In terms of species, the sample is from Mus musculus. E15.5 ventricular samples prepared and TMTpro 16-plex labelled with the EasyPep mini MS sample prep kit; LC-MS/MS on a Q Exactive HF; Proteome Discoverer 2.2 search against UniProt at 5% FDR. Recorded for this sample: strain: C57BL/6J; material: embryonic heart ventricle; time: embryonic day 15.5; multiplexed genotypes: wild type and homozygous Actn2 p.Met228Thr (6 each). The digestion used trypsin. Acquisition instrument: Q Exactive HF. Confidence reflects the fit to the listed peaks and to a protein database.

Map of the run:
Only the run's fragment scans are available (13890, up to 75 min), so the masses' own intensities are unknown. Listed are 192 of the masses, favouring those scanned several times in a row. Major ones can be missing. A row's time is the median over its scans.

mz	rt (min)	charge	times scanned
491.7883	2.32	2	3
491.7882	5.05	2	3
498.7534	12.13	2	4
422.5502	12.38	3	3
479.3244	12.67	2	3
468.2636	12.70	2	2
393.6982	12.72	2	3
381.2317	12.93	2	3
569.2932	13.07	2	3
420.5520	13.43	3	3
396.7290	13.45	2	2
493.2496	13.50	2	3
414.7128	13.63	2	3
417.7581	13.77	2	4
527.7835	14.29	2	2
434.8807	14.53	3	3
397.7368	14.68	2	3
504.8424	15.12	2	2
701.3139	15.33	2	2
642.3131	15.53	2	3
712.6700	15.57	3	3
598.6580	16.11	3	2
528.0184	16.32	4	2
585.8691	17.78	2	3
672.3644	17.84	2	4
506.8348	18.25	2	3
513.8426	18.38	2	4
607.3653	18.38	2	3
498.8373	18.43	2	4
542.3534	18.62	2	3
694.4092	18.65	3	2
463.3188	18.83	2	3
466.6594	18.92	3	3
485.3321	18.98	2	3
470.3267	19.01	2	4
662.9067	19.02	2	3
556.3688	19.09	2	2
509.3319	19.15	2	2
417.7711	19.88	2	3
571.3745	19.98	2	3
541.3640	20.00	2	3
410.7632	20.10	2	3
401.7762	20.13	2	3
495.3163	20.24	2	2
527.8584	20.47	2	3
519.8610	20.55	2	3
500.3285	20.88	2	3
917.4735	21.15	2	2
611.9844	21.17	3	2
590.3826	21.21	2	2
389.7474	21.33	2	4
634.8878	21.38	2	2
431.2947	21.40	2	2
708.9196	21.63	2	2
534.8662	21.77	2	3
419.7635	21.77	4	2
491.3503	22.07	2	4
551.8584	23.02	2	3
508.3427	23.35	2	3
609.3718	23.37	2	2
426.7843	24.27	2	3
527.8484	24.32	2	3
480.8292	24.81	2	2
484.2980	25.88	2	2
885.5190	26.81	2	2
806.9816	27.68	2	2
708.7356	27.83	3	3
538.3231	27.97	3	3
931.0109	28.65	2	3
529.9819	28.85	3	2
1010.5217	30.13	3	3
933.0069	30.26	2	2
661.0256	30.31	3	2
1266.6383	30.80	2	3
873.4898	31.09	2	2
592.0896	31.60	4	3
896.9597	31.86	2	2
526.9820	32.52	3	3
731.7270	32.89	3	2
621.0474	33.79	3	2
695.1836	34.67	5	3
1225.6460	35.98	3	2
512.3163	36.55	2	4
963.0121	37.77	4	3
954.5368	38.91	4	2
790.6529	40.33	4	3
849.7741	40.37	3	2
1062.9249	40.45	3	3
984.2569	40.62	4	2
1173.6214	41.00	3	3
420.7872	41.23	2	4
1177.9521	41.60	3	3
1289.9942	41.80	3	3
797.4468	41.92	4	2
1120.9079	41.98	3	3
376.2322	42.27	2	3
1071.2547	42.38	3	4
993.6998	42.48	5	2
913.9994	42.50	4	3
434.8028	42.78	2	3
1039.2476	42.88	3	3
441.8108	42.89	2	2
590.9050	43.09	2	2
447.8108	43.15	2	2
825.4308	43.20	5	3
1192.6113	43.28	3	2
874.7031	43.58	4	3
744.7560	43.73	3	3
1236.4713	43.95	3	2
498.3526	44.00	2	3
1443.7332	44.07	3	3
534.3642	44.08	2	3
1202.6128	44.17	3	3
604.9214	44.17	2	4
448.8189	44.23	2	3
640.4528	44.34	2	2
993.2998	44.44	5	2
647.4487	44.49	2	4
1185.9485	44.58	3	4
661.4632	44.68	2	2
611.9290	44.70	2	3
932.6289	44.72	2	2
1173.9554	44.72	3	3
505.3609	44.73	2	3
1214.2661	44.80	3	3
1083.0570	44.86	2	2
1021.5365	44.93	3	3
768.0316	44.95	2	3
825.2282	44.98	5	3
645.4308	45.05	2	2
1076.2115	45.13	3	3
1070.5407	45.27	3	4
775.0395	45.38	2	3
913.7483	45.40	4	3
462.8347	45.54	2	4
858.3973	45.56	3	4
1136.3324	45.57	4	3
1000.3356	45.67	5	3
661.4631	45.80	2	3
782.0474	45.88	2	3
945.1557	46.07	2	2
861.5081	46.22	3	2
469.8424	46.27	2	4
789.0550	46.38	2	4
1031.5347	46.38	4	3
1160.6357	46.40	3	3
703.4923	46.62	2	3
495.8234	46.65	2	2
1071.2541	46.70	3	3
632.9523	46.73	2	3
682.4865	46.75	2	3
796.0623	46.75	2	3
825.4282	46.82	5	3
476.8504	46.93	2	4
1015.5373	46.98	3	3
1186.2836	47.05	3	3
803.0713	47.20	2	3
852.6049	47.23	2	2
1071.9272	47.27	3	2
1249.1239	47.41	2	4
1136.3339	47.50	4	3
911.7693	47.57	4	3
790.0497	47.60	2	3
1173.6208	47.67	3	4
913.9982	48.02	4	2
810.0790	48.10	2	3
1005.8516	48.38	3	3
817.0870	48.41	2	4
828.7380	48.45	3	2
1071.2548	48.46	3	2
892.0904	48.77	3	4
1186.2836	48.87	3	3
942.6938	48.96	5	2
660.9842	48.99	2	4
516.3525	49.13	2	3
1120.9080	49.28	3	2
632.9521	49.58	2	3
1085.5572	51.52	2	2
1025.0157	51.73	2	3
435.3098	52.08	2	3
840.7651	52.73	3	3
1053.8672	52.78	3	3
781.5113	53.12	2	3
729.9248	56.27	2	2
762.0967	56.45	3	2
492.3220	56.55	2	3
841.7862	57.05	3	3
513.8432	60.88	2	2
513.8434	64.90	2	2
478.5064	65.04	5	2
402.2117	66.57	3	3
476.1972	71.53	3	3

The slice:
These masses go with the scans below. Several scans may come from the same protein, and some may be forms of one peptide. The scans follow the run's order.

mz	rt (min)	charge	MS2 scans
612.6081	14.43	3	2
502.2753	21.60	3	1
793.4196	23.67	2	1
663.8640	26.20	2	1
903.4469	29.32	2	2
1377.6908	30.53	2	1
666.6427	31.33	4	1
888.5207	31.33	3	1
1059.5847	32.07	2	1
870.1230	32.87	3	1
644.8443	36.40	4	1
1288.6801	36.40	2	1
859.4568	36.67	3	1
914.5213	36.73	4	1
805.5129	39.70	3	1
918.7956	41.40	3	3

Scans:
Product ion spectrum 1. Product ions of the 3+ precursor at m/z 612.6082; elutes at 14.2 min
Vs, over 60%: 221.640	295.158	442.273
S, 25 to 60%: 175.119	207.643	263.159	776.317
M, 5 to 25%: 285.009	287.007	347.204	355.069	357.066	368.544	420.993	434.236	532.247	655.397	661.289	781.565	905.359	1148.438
Plausible peptides:
1. [TMTpro]-HM[Oxidation]VNEEDENQDR (very strong, 99%)
Ions assigned:
- y1 +R, 175.119
- y4 +NQD, 532.247
- y5 +E, 661.289
- y6 +D, 776.317
- y7 +E, 905.359
- y9 +NE, 1148.438
- b1 +[TMTpro]-H, 442.273
- b1²⁺, 221.640
- b2²⁺ +M[Oxidation], 295.158

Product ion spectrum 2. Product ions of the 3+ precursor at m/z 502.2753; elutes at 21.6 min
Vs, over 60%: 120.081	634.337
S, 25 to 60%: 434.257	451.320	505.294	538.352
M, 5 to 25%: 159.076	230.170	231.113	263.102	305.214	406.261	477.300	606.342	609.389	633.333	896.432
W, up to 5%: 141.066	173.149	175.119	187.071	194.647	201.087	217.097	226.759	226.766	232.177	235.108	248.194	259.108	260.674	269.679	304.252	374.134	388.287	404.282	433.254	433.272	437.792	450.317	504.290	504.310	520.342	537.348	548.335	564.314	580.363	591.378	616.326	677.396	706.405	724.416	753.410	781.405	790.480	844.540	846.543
Plausible peptides:
1. [TMTpro]-EAEFDASK[TMTpro] (very strong, 99%)
Ions assigned:
- y1 +K[TMTpro], 451.320
- y2 +S, 538.352
- y2²⁺, 269.679
- y3 +A, 609.389
- y4 +D, 724.416
- b1 +[TMTpro]-E, 434.257
- b2 +A, 505.294
- b3 +E, 634.337
- b4 +F, 781.405
- b5 +D, 896.432
- y2-H2O, 520.342
- y2-H2O²⁺, 260.674
- y3-H2O, 591.378
- y4-H2O, 706.405
- b3-H2O, 616.326
- a1, 406.261
- a2, 477.300
- a3, 606.342
- a4, 753.410
- int. AS-H2O, 141.066
- int. AS, 159.076
- int. DA, 187.071
- int. AE, 201.087
- int. FD-CO, 235.108
- int. FD, 263.102
- imm F, 120.081
- intact tag, 305.214

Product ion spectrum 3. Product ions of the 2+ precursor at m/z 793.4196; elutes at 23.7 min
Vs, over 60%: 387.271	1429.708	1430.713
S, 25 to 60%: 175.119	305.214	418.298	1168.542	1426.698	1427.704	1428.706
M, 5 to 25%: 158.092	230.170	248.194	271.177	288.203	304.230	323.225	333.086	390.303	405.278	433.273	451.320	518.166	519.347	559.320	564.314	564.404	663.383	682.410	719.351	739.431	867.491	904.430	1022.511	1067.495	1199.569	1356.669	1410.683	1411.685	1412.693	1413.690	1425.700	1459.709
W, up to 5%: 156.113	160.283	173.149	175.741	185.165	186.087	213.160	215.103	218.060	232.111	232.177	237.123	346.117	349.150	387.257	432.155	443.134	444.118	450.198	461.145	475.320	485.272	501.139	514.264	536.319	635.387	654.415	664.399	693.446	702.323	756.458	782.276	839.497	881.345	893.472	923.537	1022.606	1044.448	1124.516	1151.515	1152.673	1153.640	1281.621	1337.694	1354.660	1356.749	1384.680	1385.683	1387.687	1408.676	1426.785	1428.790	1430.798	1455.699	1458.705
Plausible peptides:
1. [TMTpro]-ITYGQC[Carbamidomethyl]GDVLR (very strong, 99%)
Ions assigned:
- y1 +R, 175.119
- y2 +L, 288.203
- y3 +V, 387.271
- y5 +GD, 559.320
- y6 +C[Carbamidomethyl], 719.351
- y8 +GQ, 904.430
- y9 +Y, 1067.495
- y10 +T, 1168.542
- b1 +[TMTpro]-I, 418.298
- b2 +T, 519.347
- b3 +Y, 682.410
- b4 +G, 739.431
- b5 +Q, 867.491
- b8 +C[Carbamidomethyl]GD, 1199.569
- y1-NH3, 158.092
- y2-NH3, 271.177
- y4-NH3, 485.272
- y6-NH3, 702.323
- y10-NH3, 1151.515
- b3-H2O, 664.399
- b9-NH3, 1281.621
- a1, 390.303
- a3, 654.415
- a5, 839.497
- int. C[Carbamidomethyl]GD, 333.086
- int. GQC[Carbamidomethyl], 346.117
- int. YGQ, 349.150
- int. C[Carbamidomethyl]GDV, 432.155
- int. TYGQ, 450.198
- int. QC[Carbamidomethyl]GD, 461.145
- intact tag, 305.214

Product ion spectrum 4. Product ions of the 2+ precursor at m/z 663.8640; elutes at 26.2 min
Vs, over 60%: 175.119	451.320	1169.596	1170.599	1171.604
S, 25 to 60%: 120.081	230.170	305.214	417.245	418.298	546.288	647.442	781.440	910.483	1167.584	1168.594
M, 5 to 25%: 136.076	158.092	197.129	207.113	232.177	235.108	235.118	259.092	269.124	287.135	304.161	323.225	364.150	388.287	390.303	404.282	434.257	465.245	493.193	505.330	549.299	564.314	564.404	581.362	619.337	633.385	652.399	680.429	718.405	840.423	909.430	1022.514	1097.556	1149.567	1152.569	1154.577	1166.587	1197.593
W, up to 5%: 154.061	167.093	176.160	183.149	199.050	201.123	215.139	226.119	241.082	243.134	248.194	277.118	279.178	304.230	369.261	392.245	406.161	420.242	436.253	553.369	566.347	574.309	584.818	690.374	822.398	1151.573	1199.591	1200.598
Plausible peptides:
1. [TMTpro]-LSFEEIER (very strong, 99%)
Ions assigned:
- y1 +R, 175.119
- y2 +E, 304.161
- y3 +I, 417.245
- y4 +E, 546.288
- y6 +FE, 822.398
- y7 +S, 909.430
- b1 +[TMTpro]-L, 418.298
- b2 +S, 505.330
- b3 +F, 652.399
- b4 +E, 781.440
- b5 +E, 910.483
- y1-NH3, 158.092
- y2-NH3, 287.135
- a1, 390.303
- int. SFE, 364.150
- int. FEE, 406.161
- int. SFEE, 493.193
- imm F, 120.081
- intact tag, 305.214

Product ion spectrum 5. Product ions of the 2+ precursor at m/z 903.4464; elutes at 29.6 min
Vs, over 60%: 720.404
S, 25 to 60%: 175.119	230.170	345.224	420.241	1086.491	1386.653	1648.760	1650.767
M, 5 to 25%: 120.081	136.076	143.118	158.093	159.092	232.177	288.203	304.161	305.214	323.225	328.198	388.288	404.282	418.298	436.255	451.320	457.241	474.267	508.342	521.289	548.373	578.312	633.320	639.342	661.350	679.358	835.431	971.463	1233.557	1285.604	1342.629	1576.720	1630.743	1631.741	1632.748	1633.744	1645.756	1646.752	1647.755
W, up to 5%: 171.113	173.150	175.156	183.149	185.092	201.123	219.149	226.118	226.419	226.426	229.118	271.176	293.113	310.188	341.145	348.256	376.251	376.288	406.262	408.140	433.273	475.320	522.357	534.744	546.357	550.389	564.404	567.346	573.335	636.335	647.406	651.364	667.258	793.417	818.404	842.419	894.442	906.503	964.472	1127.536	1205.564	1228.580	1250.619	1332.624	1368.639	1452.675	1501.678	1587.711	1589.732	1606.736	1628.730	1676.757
Plausible peptides:
1. [TMTpro]-DTGTYEDFVEGLR (very strong, 99%)
Ions assigned:
- y1 +R, 175.119
- y2 +L, 288.203
- y3 +G, 345.224
- y4 +E, 474.267
- y5 +V, 573.335
- y6 +F, 720.404
- y7 +D, 835.431
- y8 +E, 964.472
- y9 +Y, 1127.536
- y10 +T, 1228.580
- y11 +G, 1285.604
- y12 +T, 1386.653
- b1 +[TMTpro]-D, 420.241
- b2 +T, 521.289
- b3 +G, 578.312
- b4 +T, 679.358
- b5 +Y, 842.419
- b6 +E, 971.463
- b7 +D, 1086.491
- b8 +F, 1233.557
- b9 +V, 1332.624
- y1-NH3, 158.093
- y2-NH3, 271.176
- y3-NH3, 328.198
- y4-NH3, 457.241
- y7-NH3, 818.404
- y12-H2O, 1368.639
- b4-H2O, 661.350
- a4, 651.364
- a8, 1205.564
- prec-H2O²⁺, 894.442
- int. GL-CO, 143.118
- int. GL, 171.113
- int. VE-CO, 201.123
- int. VE, 229.118
- int. YE, 293.113
- int. YED, 408.140
- imm F, 120.081
- imm Y, 136.076
- intact tag, 305.214

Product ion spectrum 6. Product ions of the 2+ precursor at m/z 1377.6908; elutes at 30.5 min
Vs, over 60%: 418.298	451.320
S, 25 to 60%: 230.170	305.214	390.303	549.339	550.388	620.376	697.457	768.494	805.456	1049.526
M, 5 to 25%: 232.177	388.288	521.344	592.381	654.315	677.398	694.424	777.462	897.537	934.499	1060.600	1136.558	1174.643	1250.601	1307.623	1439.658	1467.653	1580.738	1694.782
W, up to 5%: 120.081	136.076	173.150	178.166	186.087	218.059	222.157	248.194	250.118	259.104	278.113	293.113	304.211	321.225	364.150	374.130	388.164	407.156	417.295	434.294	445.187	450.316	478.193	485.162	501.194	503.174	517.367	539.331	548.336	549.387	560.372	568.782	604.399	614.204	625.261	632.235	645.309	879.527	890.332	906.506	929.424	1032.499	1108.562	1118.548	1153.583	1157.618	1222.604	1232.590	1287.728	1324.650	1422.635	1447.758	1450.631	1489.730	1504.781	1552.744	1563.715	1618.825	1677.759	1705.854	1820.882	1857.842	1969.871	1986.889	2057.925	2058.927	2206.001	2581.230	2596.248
Plausible peptides:
1. [TMTpro]-LMAGQEDSNGC[Carbamidomethyl]INYEAFVK[TMTpro] (very strong, 99%)
Ions assigned:
- y1 +K[TMTpro], 451.320
- y2 +V, 550.388
- y3 +F, 697.457
- y4 +A, 768.494
- y5 +E, 897.537
- y6 +Y, 1060.600
- y7 +N, 1174.643
- y8 +I, 1287.728
- y9 +C[Carbamidomethyl], 1447.758
- y10 +G, 1504.781
- y11 +N, 1618.825
- y12 +S, 1705.854
- y13 +D, 1820.882
- b1 +[TMTpro]-L, 418.298
- b2 +M, 549.339
- b3 +A, 620.376
- b4 +G, 677.398
- b5 +Q, 805.456
- b6 +E, 934.499
- b7 +D, 1049.526
- b8 +S, 1136.558
- b9 +N, 1250.601
- b10 +G, 1307.623
- b11 +C[Carbamidomethyl], 1467.653
- b12 +I, 1580.738
- b13 +N, 1694.782
- b14 +Y, 1857.842
- b15 +E, 1986.889
- b16 +A, 2057.925
- y1-NH3, 434.294
- y5-H2O, 879.527
- y7-NH3, 1157.618
- b7-NH3, 1032.499
- b8-H2O, 1118.548
- b9-H2O, 1232.590
- b11-NH3, 1450.631
- b12-NH3, 1563.715
- b13-NH3, 1677.759
- b15-NH3, 1969.871
- a1, 390.303
- a2, 521.344
- a3, 592.381
- a5, 777.462
- a6, 906.506
- a8, 1108.562
- a9, 1222.604
- a11, 1439.658
- a12, 1552.744
- int. GQ, 186.087
- int. GC[Carbamidomethyl], 218.059
- int. NY-CO, 250.118
- int. SNG, 259.104
- int. NY, 278.113
- int. YE, 293.113
- int. YEA, 364.150
- int. DSNG, 374.130
- int. C[Carbamidomethyl]IN, 388.164
- int. NYE, 407.156
- int. NGC[Carbamidomethyl]I, 445.187
- int. NYEA, 478.193
- imm F, 120.081
- imm Y, 136.076
- intact tag, 305.214
- b16 isotope, 2058.927

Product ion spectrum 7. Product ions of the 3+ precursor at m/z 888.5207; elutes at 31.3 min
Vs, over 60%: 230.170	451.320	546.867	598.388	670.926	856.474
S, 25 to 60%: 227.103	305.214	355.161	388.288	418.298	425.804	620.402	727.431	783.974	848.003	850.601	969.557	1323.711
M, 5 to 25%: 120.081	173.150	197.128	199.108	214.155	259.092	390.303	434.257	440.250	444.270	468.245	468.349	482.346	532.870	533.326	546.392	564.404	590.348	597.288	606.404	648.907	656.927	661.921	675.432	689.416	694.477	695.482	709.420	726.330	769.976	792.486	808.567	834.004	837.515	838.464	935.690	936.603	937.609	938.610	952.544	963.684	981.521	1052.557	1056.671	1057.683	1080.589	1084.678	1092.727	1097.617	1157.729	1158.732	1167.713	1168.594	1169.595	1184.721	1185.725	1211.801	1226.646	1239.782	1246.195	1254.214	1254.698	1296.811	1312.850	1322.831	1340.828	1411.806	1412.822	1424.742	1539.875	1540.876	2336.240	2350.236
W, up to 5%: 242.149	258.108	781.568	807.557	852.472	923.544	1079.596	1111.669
Plausible peptides:
1. [TMTpro]-IK[TMTpro]IEFTPEQIEEFK[TMTpro] (very strong, 99%)
Ions assigned:
- y1 +K[TMTpro], 451.320
- y2 +F, 598.388
- y3 +E, 727.431
- y4 +E, 856.474
- y5 +I, 969.557
- y6 +Q, 1097.617
- y8 +PE, 1323.711
- b1 +[TMTpro]-I, 418.298
- b2 +K[TMTpro], 850.601
- b2²⁺, 425.804
- b3 +I, 963.684
- b3²⁺, 482.346
- b4 +E, 1092.727
- b4²⁺, 546.867
- b5²⁺ +F, 620.402
- b6²⁺ +T, 670.926
- b8²⁺ +PE, 783.974
- b9²⁺ +Q, 848.003
- y3-H2O, 709.420
- y4-H2O, 838.464
- y6-H2O, 1079.596
- y6-NH3, 1080.589
- b6-H2O, 1322.831
- b6-H2O²⁺, 661.921
- a1, 390.303
- a3, 935.690
- int. TP, 199.108
- int. QI-CO, 214.155
- int. PE, 227.103
- int. QI, 242.149
- int. EQ, 258.108
- int. EE, 259.092
- int. PEQ, 355.161
- int. PEQI, 468.245
- int. K[TMTpro]I, 546.392
- int. PEQIE, 597.288
- int. K[TMTpro]IE, 675.432
- int. PEQIEE, 726.330
- imm F, 120.081
- intact tag, 305.214

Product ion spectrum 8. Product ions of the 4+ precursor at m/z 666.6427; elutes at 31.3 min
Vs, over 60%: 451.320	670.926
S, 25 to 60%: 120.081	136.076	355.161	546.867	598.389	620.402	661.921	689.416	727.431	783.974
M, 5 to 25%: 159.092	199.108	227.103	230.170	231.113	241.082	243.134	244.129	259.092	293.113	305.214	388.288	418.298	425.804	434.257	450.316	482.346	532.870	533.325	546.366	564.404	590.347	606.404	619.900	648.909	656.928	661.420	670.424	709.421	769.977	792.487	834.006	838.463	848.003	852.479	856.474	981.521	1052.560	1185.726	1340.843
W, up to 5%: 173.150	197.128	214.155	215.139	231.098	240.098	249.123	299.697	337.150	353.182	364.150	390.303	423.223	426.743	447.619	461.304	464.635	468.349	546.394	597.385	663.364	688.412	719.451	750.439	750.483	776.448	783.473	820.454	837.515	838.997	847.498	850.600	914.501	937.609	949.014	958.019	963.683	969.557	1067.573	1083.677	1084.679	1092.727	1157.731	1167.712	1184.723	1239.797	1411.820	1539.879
Same neutral mass as scan 7, at another charge and at about the same time. Recurring here: scan 7's b6²⁺, b8²⁺, b9²⁺, y1, y2, y3, y4 and y5.
Plausible peptides:
1. [TMTpro]-IK[TMTpro]IEFTPEQIEEFK[TMTpro] (very strong, 99%)
Ions assigned:
- y1 +K[TMTpro], 451.320
- y2 +F, 598.389
- y2²⁺, 299.697
- y3 +E, 727.431
- y4 +E, 856.474
- y5 +I, 969.557
- b1 +[TMTpro]-I, 418.298
- b2 +K[TMTpro], 850.600
- b2²⁺, 425.804
- b3 +I, 963.683
- b3²⁺, 482.346
- b4 +E, 1092.727
- b4²⁺, 546.867
- b5 +F, 1239.797
- b5²⁺, 620.402
- b6 +T, 1340.843
- b6²⁺, 670.926
- b7²⁺ +P, 719.451
- b8²⁺ +E, 783.974
- b9²⁺ +Q, 848.003
- y3-H2O, 709.421
- y4-H2O, 838.463
- b6-H2O²⁺, 661.921
- b9-H2O²⁺, 838.997
- a1, 390.303
- int. TP, 199.108
- int. IE-CO, 215.139
- int. PE, 227.103
- int. EE-CO, 231.098
- int. FT-H2O, 231.113
- int. EE-H2O, 241.082
- int. IE, 243.134
- int. FT, 249.123
- int. EE, 259.092
- int. PEQ-H2O, 337.150
- int. PEQ, 355.161
- int. K[TMTpro]I, 546.394
- imm F, 120.081
- intact tag, 305.214

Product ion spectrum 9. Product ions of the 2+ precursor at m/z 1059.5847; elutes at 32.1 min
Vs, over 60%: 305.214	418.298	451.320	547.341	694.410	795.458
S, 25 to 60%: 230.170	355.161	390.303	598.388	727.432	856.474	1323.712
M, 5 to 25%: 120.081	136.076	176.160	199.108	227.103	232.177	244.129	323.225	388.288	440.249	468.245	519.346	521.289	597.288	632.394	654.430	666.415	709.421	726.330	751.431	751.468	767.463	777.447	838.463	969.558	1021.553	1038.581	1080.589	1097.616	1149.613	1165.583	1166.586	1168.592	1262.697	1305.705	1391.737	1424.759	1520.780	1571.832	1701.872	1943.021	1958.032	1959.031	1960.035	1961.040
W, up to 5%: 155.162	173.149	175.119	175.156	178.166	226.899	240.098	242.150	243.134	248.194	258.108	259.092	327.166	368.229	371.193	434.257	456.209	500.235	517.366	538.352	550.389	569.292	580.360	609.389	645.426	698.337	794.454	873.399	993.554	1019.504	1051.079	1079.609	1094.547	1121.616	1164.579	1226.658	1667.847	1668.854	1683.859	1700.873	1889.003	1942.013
Compared with scan 7, this peptide measures about 545.39 Da lighter. Recurring here: that scan's b1, y1, y2, y3, y4, y5, y6 and y8. Shifted by that mass: scan 7's b4 to 547.341 (b2 here).
Plausible peptides:
1. [TMTpro]-IEFTPEQIEEFK[TMTpro] (very strong, 99%)
Ions assigned:
- y1 +K[TMTpro], 451.320
- y2 +F, 598.388
- y3 +E, 727.432
- y4 +E, 856.474
- y5 +I, 969.558
- y6 +Q, 1097.616
- y7 +E, 1226.658
- y8 +P, 1323.712
- y9 +T, 1424.759
- y10 +F, 1571.832
- y11 +E, 1700.873
- b1 +[TMTpro]-I, 418.298
- b2 +E, 547.341
- b3 +F, 694.410
- b4 +T, 795.458
- b6 +PE, 1021.553
- b7 +Q, 1149.613
- b8 +I, 1262.697
- b9 +E, 1391.737
- b10 +E, 1520.780
- b11 +F, 1667.847
- y3-H2O, 709.421
- y4-H2O, 838.463
- y6-H2O, 1079.609
- y6-NH3, 1080.589
- y8-H2O, 1305.705
- b4-H2O, 777.447
- a1, 390.303
- a2, 519.346
- a3, 666.415
- a4, 767.463
- a6, 993.554
- a7, 1121.616
- prec-NH3²⁺, 1051.079
- int. TP, 199.108
- int. PE, 227.103
- int. EQ-H2O, 240.098
- int. QI, 242.150
- int. IE, 243.134
- int. EQ, 258.108
- int. EE, 259.092
- int. PEQ, 355.161
- int. EQI, 371.193
- int. TPEQ, 456.209
- int. PEQI, 468.245
- int. EQIE, 500.235
- int. PEQIE, 597.288
- int. PEQIEE, 726.330
- imm F, 120.081
- intact tag, 305.214
- b11 isotope, 1668.854
- y11 isotope, 1701.872

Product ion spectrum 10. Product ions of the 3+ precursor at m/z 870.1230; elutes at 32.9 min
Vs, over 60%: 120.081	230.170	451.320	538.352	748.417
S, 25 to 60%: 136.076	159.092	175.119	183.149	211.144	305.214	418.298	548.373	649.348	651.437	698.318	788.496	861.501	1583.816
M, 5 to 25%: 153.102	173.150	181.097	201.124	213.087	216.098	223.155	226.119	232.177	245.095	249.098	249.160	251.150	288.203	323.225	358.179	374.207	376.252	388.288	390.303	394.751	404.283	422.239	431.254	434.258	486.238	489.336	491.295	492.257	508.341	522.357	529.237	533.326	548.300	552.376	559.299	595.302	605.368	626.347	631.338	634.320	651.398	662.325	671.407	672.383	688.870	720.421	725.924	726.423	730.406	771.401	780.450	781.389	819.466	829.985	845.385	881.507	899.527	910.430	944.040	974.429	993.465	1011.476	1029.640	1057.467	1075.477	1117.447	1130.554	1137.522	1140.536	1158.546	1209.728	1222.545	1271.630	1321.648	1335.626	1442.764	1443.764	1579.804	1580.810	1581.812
Plausible peptides:
1. [TMTpro]-M[Oxidation]MDFETFLPM[Oxidation]LQHISK[TMTpro] (weak, 50%)
2. [TMTpro]-MM[Oxidation]DFETFLPM[Oxidation]LQHISK[TMTpro] (weak, 45%)
The doubt is over which residue is modified.
Ions assigned (top candidate):
- y1 +K[TMTpro], 451.320
- y2 +S, 538.352
- y3 +I, 651.437
- y4 +H, 788.496
- y4²⁺, 394.751
- y6 +LQ, 1029.640
- b3 +[TMTpro]-M[Oxidation]MD, 698.318
- b4 +F, 845.385
- b5 +E, 974.429
- b6 +T, 1075.477
- b7 +F, 1222.545
- b8 +L, 1335.626
- y5-NH3, 899.527
- y8-CH4SO, 1209.728
- b3-CH4SO, 634.320
- b4-CH4SO, 781.389
- b5-CH4SO, 910.430
- b6-CH4SO, 1011.476
- b6-H2O, 1057.467
- b7-CH4SO, 1158.546
- b8-CH4SO, 1271.630
- int. LPM[Oxidation], 358.179
- int. PM[Oxidation]LQ, 486.238
- imm F, 120.081
- intact tag, 305.214

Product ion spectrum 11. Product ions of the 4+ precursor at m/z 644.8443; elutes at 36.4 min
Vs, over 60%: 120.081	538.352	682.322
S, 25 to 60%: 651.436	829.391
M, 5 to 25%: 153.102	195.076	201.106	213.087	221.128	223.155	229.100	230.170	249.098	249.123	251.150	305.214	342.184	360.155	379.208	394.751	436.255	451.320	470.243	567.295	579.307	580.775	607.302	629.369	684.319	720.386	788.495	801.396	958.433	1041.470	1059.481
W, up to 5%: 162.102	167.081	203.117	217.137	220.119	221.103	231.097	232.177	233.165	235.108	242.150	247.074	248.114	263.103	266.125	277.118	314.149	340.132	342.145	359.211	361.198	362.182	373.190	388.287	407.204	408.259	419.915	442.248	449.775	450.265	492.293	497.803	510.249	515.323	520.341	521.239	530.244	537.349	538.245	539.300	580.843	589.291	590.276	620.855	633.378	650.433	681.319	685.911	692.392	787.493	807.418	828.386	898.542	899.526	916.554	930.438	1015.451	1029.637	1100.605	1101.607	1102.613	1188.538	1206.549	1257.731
Plausible peptides:
1. [TMTpro]-MMDFETFLPMLQHISK[TMTpro] (very strong, 99%)
Ions assigned:
- y1 +K[TMTpro], 451.320
- y2 +S, 538.352
- y3 +I, 651.436
- y4 +H, 788.495
- y4²⁺, 394.751
- y5 +Q, 916.554
- y6 +L, 1029.637
- y6²⁺, 515.323
- y7²⁺ +M, 580.843
- y8 +P, 1257.731
- y8²⁺, 629.369
- y8³⁺, 419.915
- y9²⁺ +L, 685.911
- b1 +[TMTpro]-M, 436.255
- b2 +M, 567.295
- b3 +D, 682.322
- b4 +F, 829.391
- b5 +E, 958.433
- b6 +T, 1059.481
- b7 +F, 1206.549
- y2-H2O, 520.341
- y5-H2O, 898.542
- y5-NH3, 899.526
- y5-H2O²⁺, 449.775
- y5-NH3²⁺, 450.265
- y8-NH3²⁺, 620.855
- b6-H2O, 1041.470
- b7-H2O, 1188.538
- a1, 408.259
- a2, 539.300
- a4, 801.396
- a5, 930.438
- int. PM-CO, 201.106
- int. ET-H2O, 213.087
- int. TF-CO, 221.128
- int. HI-CO, 223.155
- int. PM, 229.100
- int. ET, 231.097
- int. DF-CO, 235.108
- int. LQ, 242.150
- int. MD, 247.074
- int. TF, 249.123
- int. HI, 251.150
- int. DF, 263.103
- int. QH, 266.125
- int. FE, 277.118
- int. LPM, 342.184
- int. MLQ, 373.190
- int. LQH, 379.208
- int. PMLQ, 470.243
- int. LQHI, 492.293
- int. MLQH, 510.249
- int. PMLQH, 607.302
- int. PMLQHI, 720.386
- imm F, 120.081
- intact tag, 305.214

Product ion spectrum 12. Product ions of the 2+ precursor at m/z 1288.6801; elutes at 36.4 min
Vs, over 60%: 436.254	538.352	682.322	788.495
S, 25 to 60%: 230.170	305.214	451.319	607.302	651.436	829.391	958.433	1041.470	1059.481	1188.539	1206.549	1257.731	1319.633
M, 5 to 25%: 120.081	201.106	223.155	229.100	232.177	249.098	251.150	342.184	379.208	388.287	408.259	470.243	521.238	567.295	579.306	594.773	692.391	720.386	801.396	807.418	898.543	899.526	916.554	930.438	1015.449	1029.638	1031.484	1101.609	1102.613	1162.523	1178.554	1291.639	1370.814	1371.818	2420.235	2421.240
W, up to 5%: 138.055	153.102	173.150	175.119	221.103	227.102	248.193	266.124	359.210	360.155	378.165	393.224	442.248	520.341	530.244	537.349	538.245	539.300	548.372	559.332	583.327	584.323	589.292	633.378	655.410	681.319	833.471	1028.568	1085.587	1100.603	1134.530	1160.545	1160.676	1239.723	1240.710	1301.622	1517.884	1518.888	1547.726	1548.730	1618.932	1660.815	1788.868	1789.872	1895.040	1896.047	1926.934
Same neutral mass as scan 11, in a different charge state and at about the same time. The peaks in common include scan 11's b7, y1, y2, y3, y4, y5, y6 and y8.
Plausible peptides:
1. [TMTpro]-MMDFETFLPMLQHISK[TMTpro] (very strong, 99%)
Ions assigned:
- y1 +K[TMTpro], 451.319
- y2 +S, 538.352
- y3 +I, 651.436
- y4 +H, 788.495
- y5 +Q, 916.554
- y6 +L, 1029.638
- y7 +M, 1160.676
- y8 +P, 1257.731
- y9 +L, 1370.814
- y10 +F, 1517.884
- y11 +T, 1618.932
- y13 +FE, 1895.040
- b1 +[TMTpro]-M, 436.254
- b2 +M, 567.295
- b3 +D, 682.322
- b4 +F, 829.391
- b5 +E, 958.433
- b6 +T, 1059.481
- b7 +F, 1206.549
- b8 +L, 1319.633
- b10 +PM, 1547.726
- b11 +L, 1660.815
- b12 +Q, 1788.868
- y2-H2O, 520.341
- y5-H2O, 898.543
- y5-NH3, 899.526
- y8-H2O, 1239.723
- y8-NH3, 1240.710
- b6-H2O, 1041.470
- b7-H2O, 1188.539
- b8-H2O, 1301.622
- a1, 408.259
- a2, 539.300
- a4, 801.396
- a5, 930.438
- a6, 1031.484
- a7, 1178.554
- a8, 1291.639
- int. PM-CO, 201.106
- int. HI-CO, 223.155
- int. PM, 229.100
- int. HI, 251.150
- int. QH, 266.124
- int. LPM, 342.184
- int. FET-H2O, 360.155
- int. FET, 378.165
- int. LQH, 379.208
- int. PMLQ, 470.243
- int. PMLQH, 607.302
- int. PMLQHI, 720.386
- imm F, 120.081
- intact tag, 305.214
- y9 isotope, 1371.818
- y10 isotope, 1518.888
- b10 isotope, 1548.730
- b12 isotope, 1789.872
- y13 isotope, 1896.047

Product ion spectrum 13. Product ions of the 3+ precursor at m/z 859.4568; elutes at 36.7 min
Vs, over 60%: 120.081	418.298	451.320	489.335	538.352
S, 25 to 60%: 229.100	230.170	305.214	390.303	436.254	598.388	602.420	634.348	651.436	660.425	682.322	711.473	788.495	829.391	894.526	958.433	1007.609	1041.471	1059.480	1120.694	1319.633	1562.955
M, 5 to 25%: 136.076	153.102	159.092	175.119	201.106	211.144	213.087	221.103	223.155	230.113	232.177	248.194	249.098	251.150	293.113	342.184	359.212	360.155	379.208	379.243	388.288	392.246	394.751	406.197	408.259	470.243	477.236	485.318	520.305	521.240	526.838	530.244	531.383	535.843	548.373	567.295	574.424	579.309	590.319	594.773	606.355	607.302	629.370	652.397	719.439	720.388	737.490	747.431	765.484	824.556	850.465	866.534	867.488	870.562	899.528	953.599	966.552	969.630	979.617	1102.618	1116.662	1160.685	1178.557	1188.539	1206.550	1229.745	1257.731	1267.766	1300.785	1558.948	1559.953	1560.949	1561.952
Same neutral mass as scan 11, at another charge and at about the same time. Recurring here: scan 11's b7, y1, y2, y3, y4, y4²⁺, y8 and y8²⁺.
Plausible peptides:
1. [TMTpro]-MMDFETFLPMLQHISK[TMTpro] (very strong, 99%)
Ions assigned:
- y1 +K[TMTpro], 451.320
- y2 +S, 538.352
- y3 +I, 651.436
- y4 +H, 788.495
- y4²⁺, 394.751
- y7 +MLQ, 1160.685
- y8 +P, 1257.731
- y8²⁺, 629.370
- b1 +[TMTpro]-M, 436.254
- b2 +M, 567.295
- b3 +D, 682.322
- b4 +F, 829.391
- b5 +E, 958.433
- b6 +T, 1059.480
- b7 +F, 1206.550
- b8 +L, 1319.633
- y5-NH3, 899.528
- b6-H2O, 1041.471
- b7-H2O, 1188.539
- a1, 408.259
- a7, 1178.557
- int. LPM, 342.184
- int. LQH, 379.208
- int. PMLQ, 470.243
- int. PMLQH, 607.302
- int. PMLQHI, 720.388
- imm F, 120.081
- intact tag, 305.214
Probable co-eluting peptide: [TMTpro]-IAIYELLFK[TMTpro], charge 2, m/z 859.54; its peaks: b2 489.335, y2 598.388, b3 602.420, y3 711.473, b4 765.484, y4 824.556, b5 894.526, y5 953.599, b6 1007.609, y6 1116.662, b7 1120.694, y7 1229.745, b8 1267.766, y8 1300.785

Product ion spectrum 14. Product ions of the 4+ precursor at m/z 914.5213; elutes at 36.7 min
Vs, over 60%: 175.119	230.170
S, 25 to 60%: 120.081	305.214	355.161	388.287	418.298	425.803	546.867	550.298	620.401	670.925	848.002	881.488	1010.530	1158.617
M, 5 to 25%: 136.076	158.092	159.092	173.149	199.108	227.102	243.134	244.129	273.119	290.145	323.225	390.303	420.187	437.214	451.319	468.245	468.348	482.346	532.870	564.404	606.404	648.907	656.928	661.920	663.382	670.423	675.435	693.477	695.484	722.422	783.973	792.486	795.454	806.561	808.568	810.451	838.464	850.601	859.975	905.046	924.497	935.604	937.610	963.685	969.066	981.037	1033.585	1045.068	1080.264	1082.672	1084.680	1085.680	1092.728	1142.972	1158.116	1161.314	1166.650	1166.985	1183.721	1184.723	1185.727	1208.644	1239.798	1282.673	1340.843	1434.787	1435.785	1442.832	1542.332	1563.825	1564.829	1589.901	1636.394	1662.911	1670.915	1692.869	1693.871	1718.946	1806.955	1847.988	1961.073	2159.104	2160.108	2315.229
Against scan 8, this peptide measures about 991.51 Da heavier. The peaks in common include that scan's b4, b4²⁺, b5, b5²⁺, b6, b6²⁺, b8²⁺ and b9²⁺. Moved by the same mass, divided by the ion's charge: that scan's y1 to 1442.832 (y9 here), y2 to 1589.901 (y10 here), y2²⁺ to 795.454 (y10²⁺ here), y3 to 1718.946 (y11 here), y4 to 1847.988 (y12 here).
Plausible peptides:
1. [TMTpro]-IK[TMTpro]IEFTPEQIEEFK[TMTpro]EAFLLFDR (very strong, 99%)
Ions assigned:
- y1 +R, 175.119
- y2 +D, 290.145
- y3 +F, 437.214
- y4 +L, 550.298
- y5 +L, 663.382
- y6 +F, 810.451
- y7 +A, 881.488
- y8 +E, 1010.530
- y9 +K[TMTpro], 1442.832
- y10 +F, 1589.901
- y10²⁺, 795.454
- y11 +E, 1718.946
- y11²⁺, 859.975
- y12 +E, 1847.988
- y12²⁺, 924.497
- y13 +I, 1961.073
- y13²⁺, 981.037
- y14²⁺ +Q, 1045.068
- y16 +PE, 2315.229
- y16²⁺, 1158.116
- y17²⁺ +T, 1208.644
- b1 +[TMTpro]-I, 418.298
- b2 +K[TMTpro], 850.601
- b2²⁺, 425.803
- b3 +I, 963.685
- b3²⁺, 482.346
- b4 +E, 1092.728
- b4²⁺, 546.867
- b5 +F, 1239.798
- b5²⁺, 620.401
- b6 +T, 1340.843
- b6²⁺, 670.925
- b8²⁺ +PE, 783.973
- b9²⁺ +Q, 848.002
- b11²⁺ +IE, 969.066
- b12²⁺ +E, 1033.585
- y1-NH3, 158.092
- y2-NH3, 273.119
- y3-NH3, 420.187
- b6-H2O²⁺, 661.920
- a1, 390.303
- int. TP, 199.108
- int. PE, 227.102
- int. IE, 243.134
- int. PEQ, 355.161
- int. PEQI, 468.245
- int. K[TMTpro]IE, 675.435
- int. EEFK[TMTpro], 838.464
- imm F, 120.081
- intact tag, 305.214
- y16²⁺ isotope, 1158.617

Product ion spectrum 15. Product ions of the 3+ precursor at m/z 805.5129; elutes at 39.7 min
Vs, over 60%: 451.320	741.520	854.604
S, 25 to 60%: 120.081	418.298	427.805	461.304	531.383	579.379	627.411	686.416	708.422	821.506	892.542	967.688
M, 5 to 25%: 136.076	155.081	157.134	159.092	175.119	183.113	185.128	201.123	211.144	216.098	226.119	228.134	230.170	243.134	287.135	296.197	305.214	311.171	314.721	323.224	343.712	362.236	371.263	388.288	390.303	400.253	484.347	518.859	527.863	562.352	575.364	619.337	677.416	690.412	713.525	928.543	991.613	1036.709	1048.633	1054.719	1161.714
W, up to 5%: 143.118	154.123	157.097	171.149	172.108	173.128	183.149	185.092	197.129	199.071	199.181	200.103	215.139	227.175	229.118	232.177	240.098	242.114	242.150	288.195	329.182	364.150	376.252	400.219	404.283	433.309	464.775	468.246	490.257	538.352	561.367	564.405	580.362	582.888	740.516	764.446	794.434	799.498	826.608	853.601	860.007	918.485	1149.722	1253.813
Plausible peptides:
1. [TMTpro]-LLPLLISQALGVALEQK[TMTpro] (very strong, 99%)
Ions assigned:
- y1 +K[TMTpro], 451.320
- y2 +Q, 579.379
- y3 +E, 708.422
- y4 +L, 821.506
- y5 +A, 892.542
- y6 +V, 991.613
- y7 +G, 1048.633
- y8 +L, 1161.714
- b1 +[TMTpro]-L, 418.298
- b2 +L, 531.383
- b4 +PL, 741.520
- b5 +L, 854.604
- b6 +I, 967.688
- b7 +S, 1054.719
- b9 +QA, 1253.813
- y1-H2O, 433.309
- y2-H2O, 561.367
- y2-NH3, 562.352
- y3-H2O, 690.412
- b7-H2O, 1036.709
- a1, 390.303
- a4, 713.525
- a5, 826.608
- int. GV, 157.097
- int. AL-CO, 157.134
- int. QA-CO, 172.108
- int. IS-CO, 173.128
- int. IS-H2O, 183.113
- int. LP-CO, 183.149
- int. AL, 185.128
- int. LL-CO, 199.181
- int. QA, 200.103
- int. IS, 201.123
- int. LP, 211.144
- int. LE-CO, 215.139
- int. SQ, 216.098
- int. LL, 227.175
- int. GVA, 228.134
- int. ALG, 242.150
- int. LE, 243.134
- int. SQA, 287.135
- int. ISQ-H2O, 311.171
- int. ISQ, 329.182
- int. ISQA, 400.219
- intact tag, 305.214

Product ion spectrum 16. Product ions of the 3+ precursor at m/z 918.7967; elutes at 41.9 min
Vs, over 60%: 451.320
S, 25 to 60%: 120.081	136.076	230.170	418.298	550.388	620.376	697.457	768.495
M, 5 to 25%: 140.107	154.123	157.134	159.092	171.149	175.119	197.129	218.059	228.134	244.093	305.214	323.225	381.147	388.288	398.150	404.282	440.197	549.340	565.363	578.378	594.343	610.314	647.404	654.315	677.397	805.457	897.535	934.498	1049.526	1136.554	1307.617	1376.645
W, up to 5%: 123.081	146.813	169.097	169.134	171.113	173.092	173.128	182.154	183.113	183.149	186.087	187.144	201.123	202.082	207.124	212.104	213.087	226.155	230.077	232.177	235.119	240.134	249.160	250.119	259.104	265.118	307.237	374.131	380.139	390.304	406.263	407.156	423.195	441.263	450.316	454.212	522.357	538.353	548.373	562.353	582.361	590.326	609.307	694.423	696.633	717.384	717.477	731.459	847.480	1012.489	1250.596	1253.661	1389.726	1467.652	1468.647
Same neutral mass as scan 6, in a different charge state, but 11 min later. Shared peaks include scan 6's b9, b10, b11, y1, y2, y3, y4 and y5.
Plausible peptides:
1. [TMTpro]-LMAGQEDSNGC[Carbamidomethyl]INYEAFVK[TMTpro] (very strong, 99%)
Ions assigned:
- y1 +K[TMTpro], 451.320
- y2 +V, 550.388
- y3 +F, 697.457
- y4 +A, 768.495
- y5 +E, 897.535
- b1 +[TMTpro]-L, 418.298
- b2 +M, 549.340
- b3 +A, 620.376
- b4 +G, 677.397
- b5 +Q, 805.457
- b6 +E, 934.498
- b7 +D, 1049.526
- b8 +S, 1136.554
- b9 +N, 1250.596
- b10 +G, 1307.617
- b11 +C[Carbamidomethyl], 1467.652
- a1, 390.304
- int. GQ, 186.087
- int. SN, 202.082
- int. GC[Carbamidomethyl], 218.059
- int. IN, 228.134
- int. SNG, 259.104
- int. DSNG, 374.131
- int. NYE, 407.156
- imm F, 120.081
- imm Y, 136.076
- intact tag, 305.214
- b11 isotope, 1468.647

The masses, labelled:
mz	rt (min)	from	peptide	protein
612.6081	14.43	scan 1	[TMTpro]-HM[Oxidation]VNEEDENQDR	Nexn
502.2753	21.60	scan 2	[TMTpro]-EAEFDASK[TMTpro]	Myl3
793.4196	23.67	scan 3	[TMTpro]-ITYGQC[Carbamidomethyl]GDVLR	Myl3 (or a close relative)
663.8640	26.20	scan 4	[TMTpro]-LSFEEIER	Nexn
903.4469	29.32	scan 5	[TMTpro]-DTGTYEDFVEGLR	Myl3
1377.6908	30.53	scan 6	[TMTpro]-LMAGQEDSNGC[Carbamidomethyl]INYEAFVK[TMTpro]	Myl3
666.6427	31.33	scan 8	[TMTpro]-IK[TMTpro]IEFTPEQIEEFK[TMTpro]	Myl3
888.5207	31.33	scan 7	[TMTpro]-IK[TMTpro]IEFTPEQIEEFK[TMTpro]	Myl3
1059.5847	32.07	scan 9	[TMTpro]-IEFTPEQIEEFK[TMTpro]	Myl3
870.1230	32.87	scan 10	[TMTpro]-M[Oxidation]MDFETFLPM[Oxidation]LQHISK[TMTpro] (site uncertain)	Myl3
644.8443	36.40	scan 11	[TMTpro]-MMDFETFLPMLQHISK[TMTpro]	Myl3
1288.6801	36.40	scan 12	[TMTpro]-MMDFETFLPMLQHISK[TMTpro]	Myl3
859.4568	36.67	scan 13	[TMTpro]-MMDFETFLPMLQHISK[TMTpro]	Myl3
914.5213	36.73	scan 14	[TMTpro]-IK[TMTpro]IEFTPEQIEEFK[TMTpro]EAFLLFDR	Myl3
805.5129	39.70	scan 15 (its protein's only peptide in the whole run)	[TMTpro]-LLPLLISQALGVALEQK[TMTpro]	Itgb1bp2 (rests on one peptide)
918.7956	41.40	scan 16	[TMTpro]-LMAGQEDSNGC[Carbamidomethyl]INYEAFVK[TMTpro]	Myl3

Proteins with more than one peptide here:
- Scans 1 and 4: 2 peptides of Nexilin (Nexn, Q7TPW1). These scans cover residues 218-229 and 243-250 of its 607 residues.
- Scans 2, 3, 5, 6, 7, 8, 9, 10, 11, 12, 13, 14 and 16: 8 peptides of Myosin light chain 3 (Myl3, P09542). These scans cover residues 43-72, 80-90, 117-132, 135-147 and 181-199 of its 204 residues. 1 of the peptides could also come from a close relative.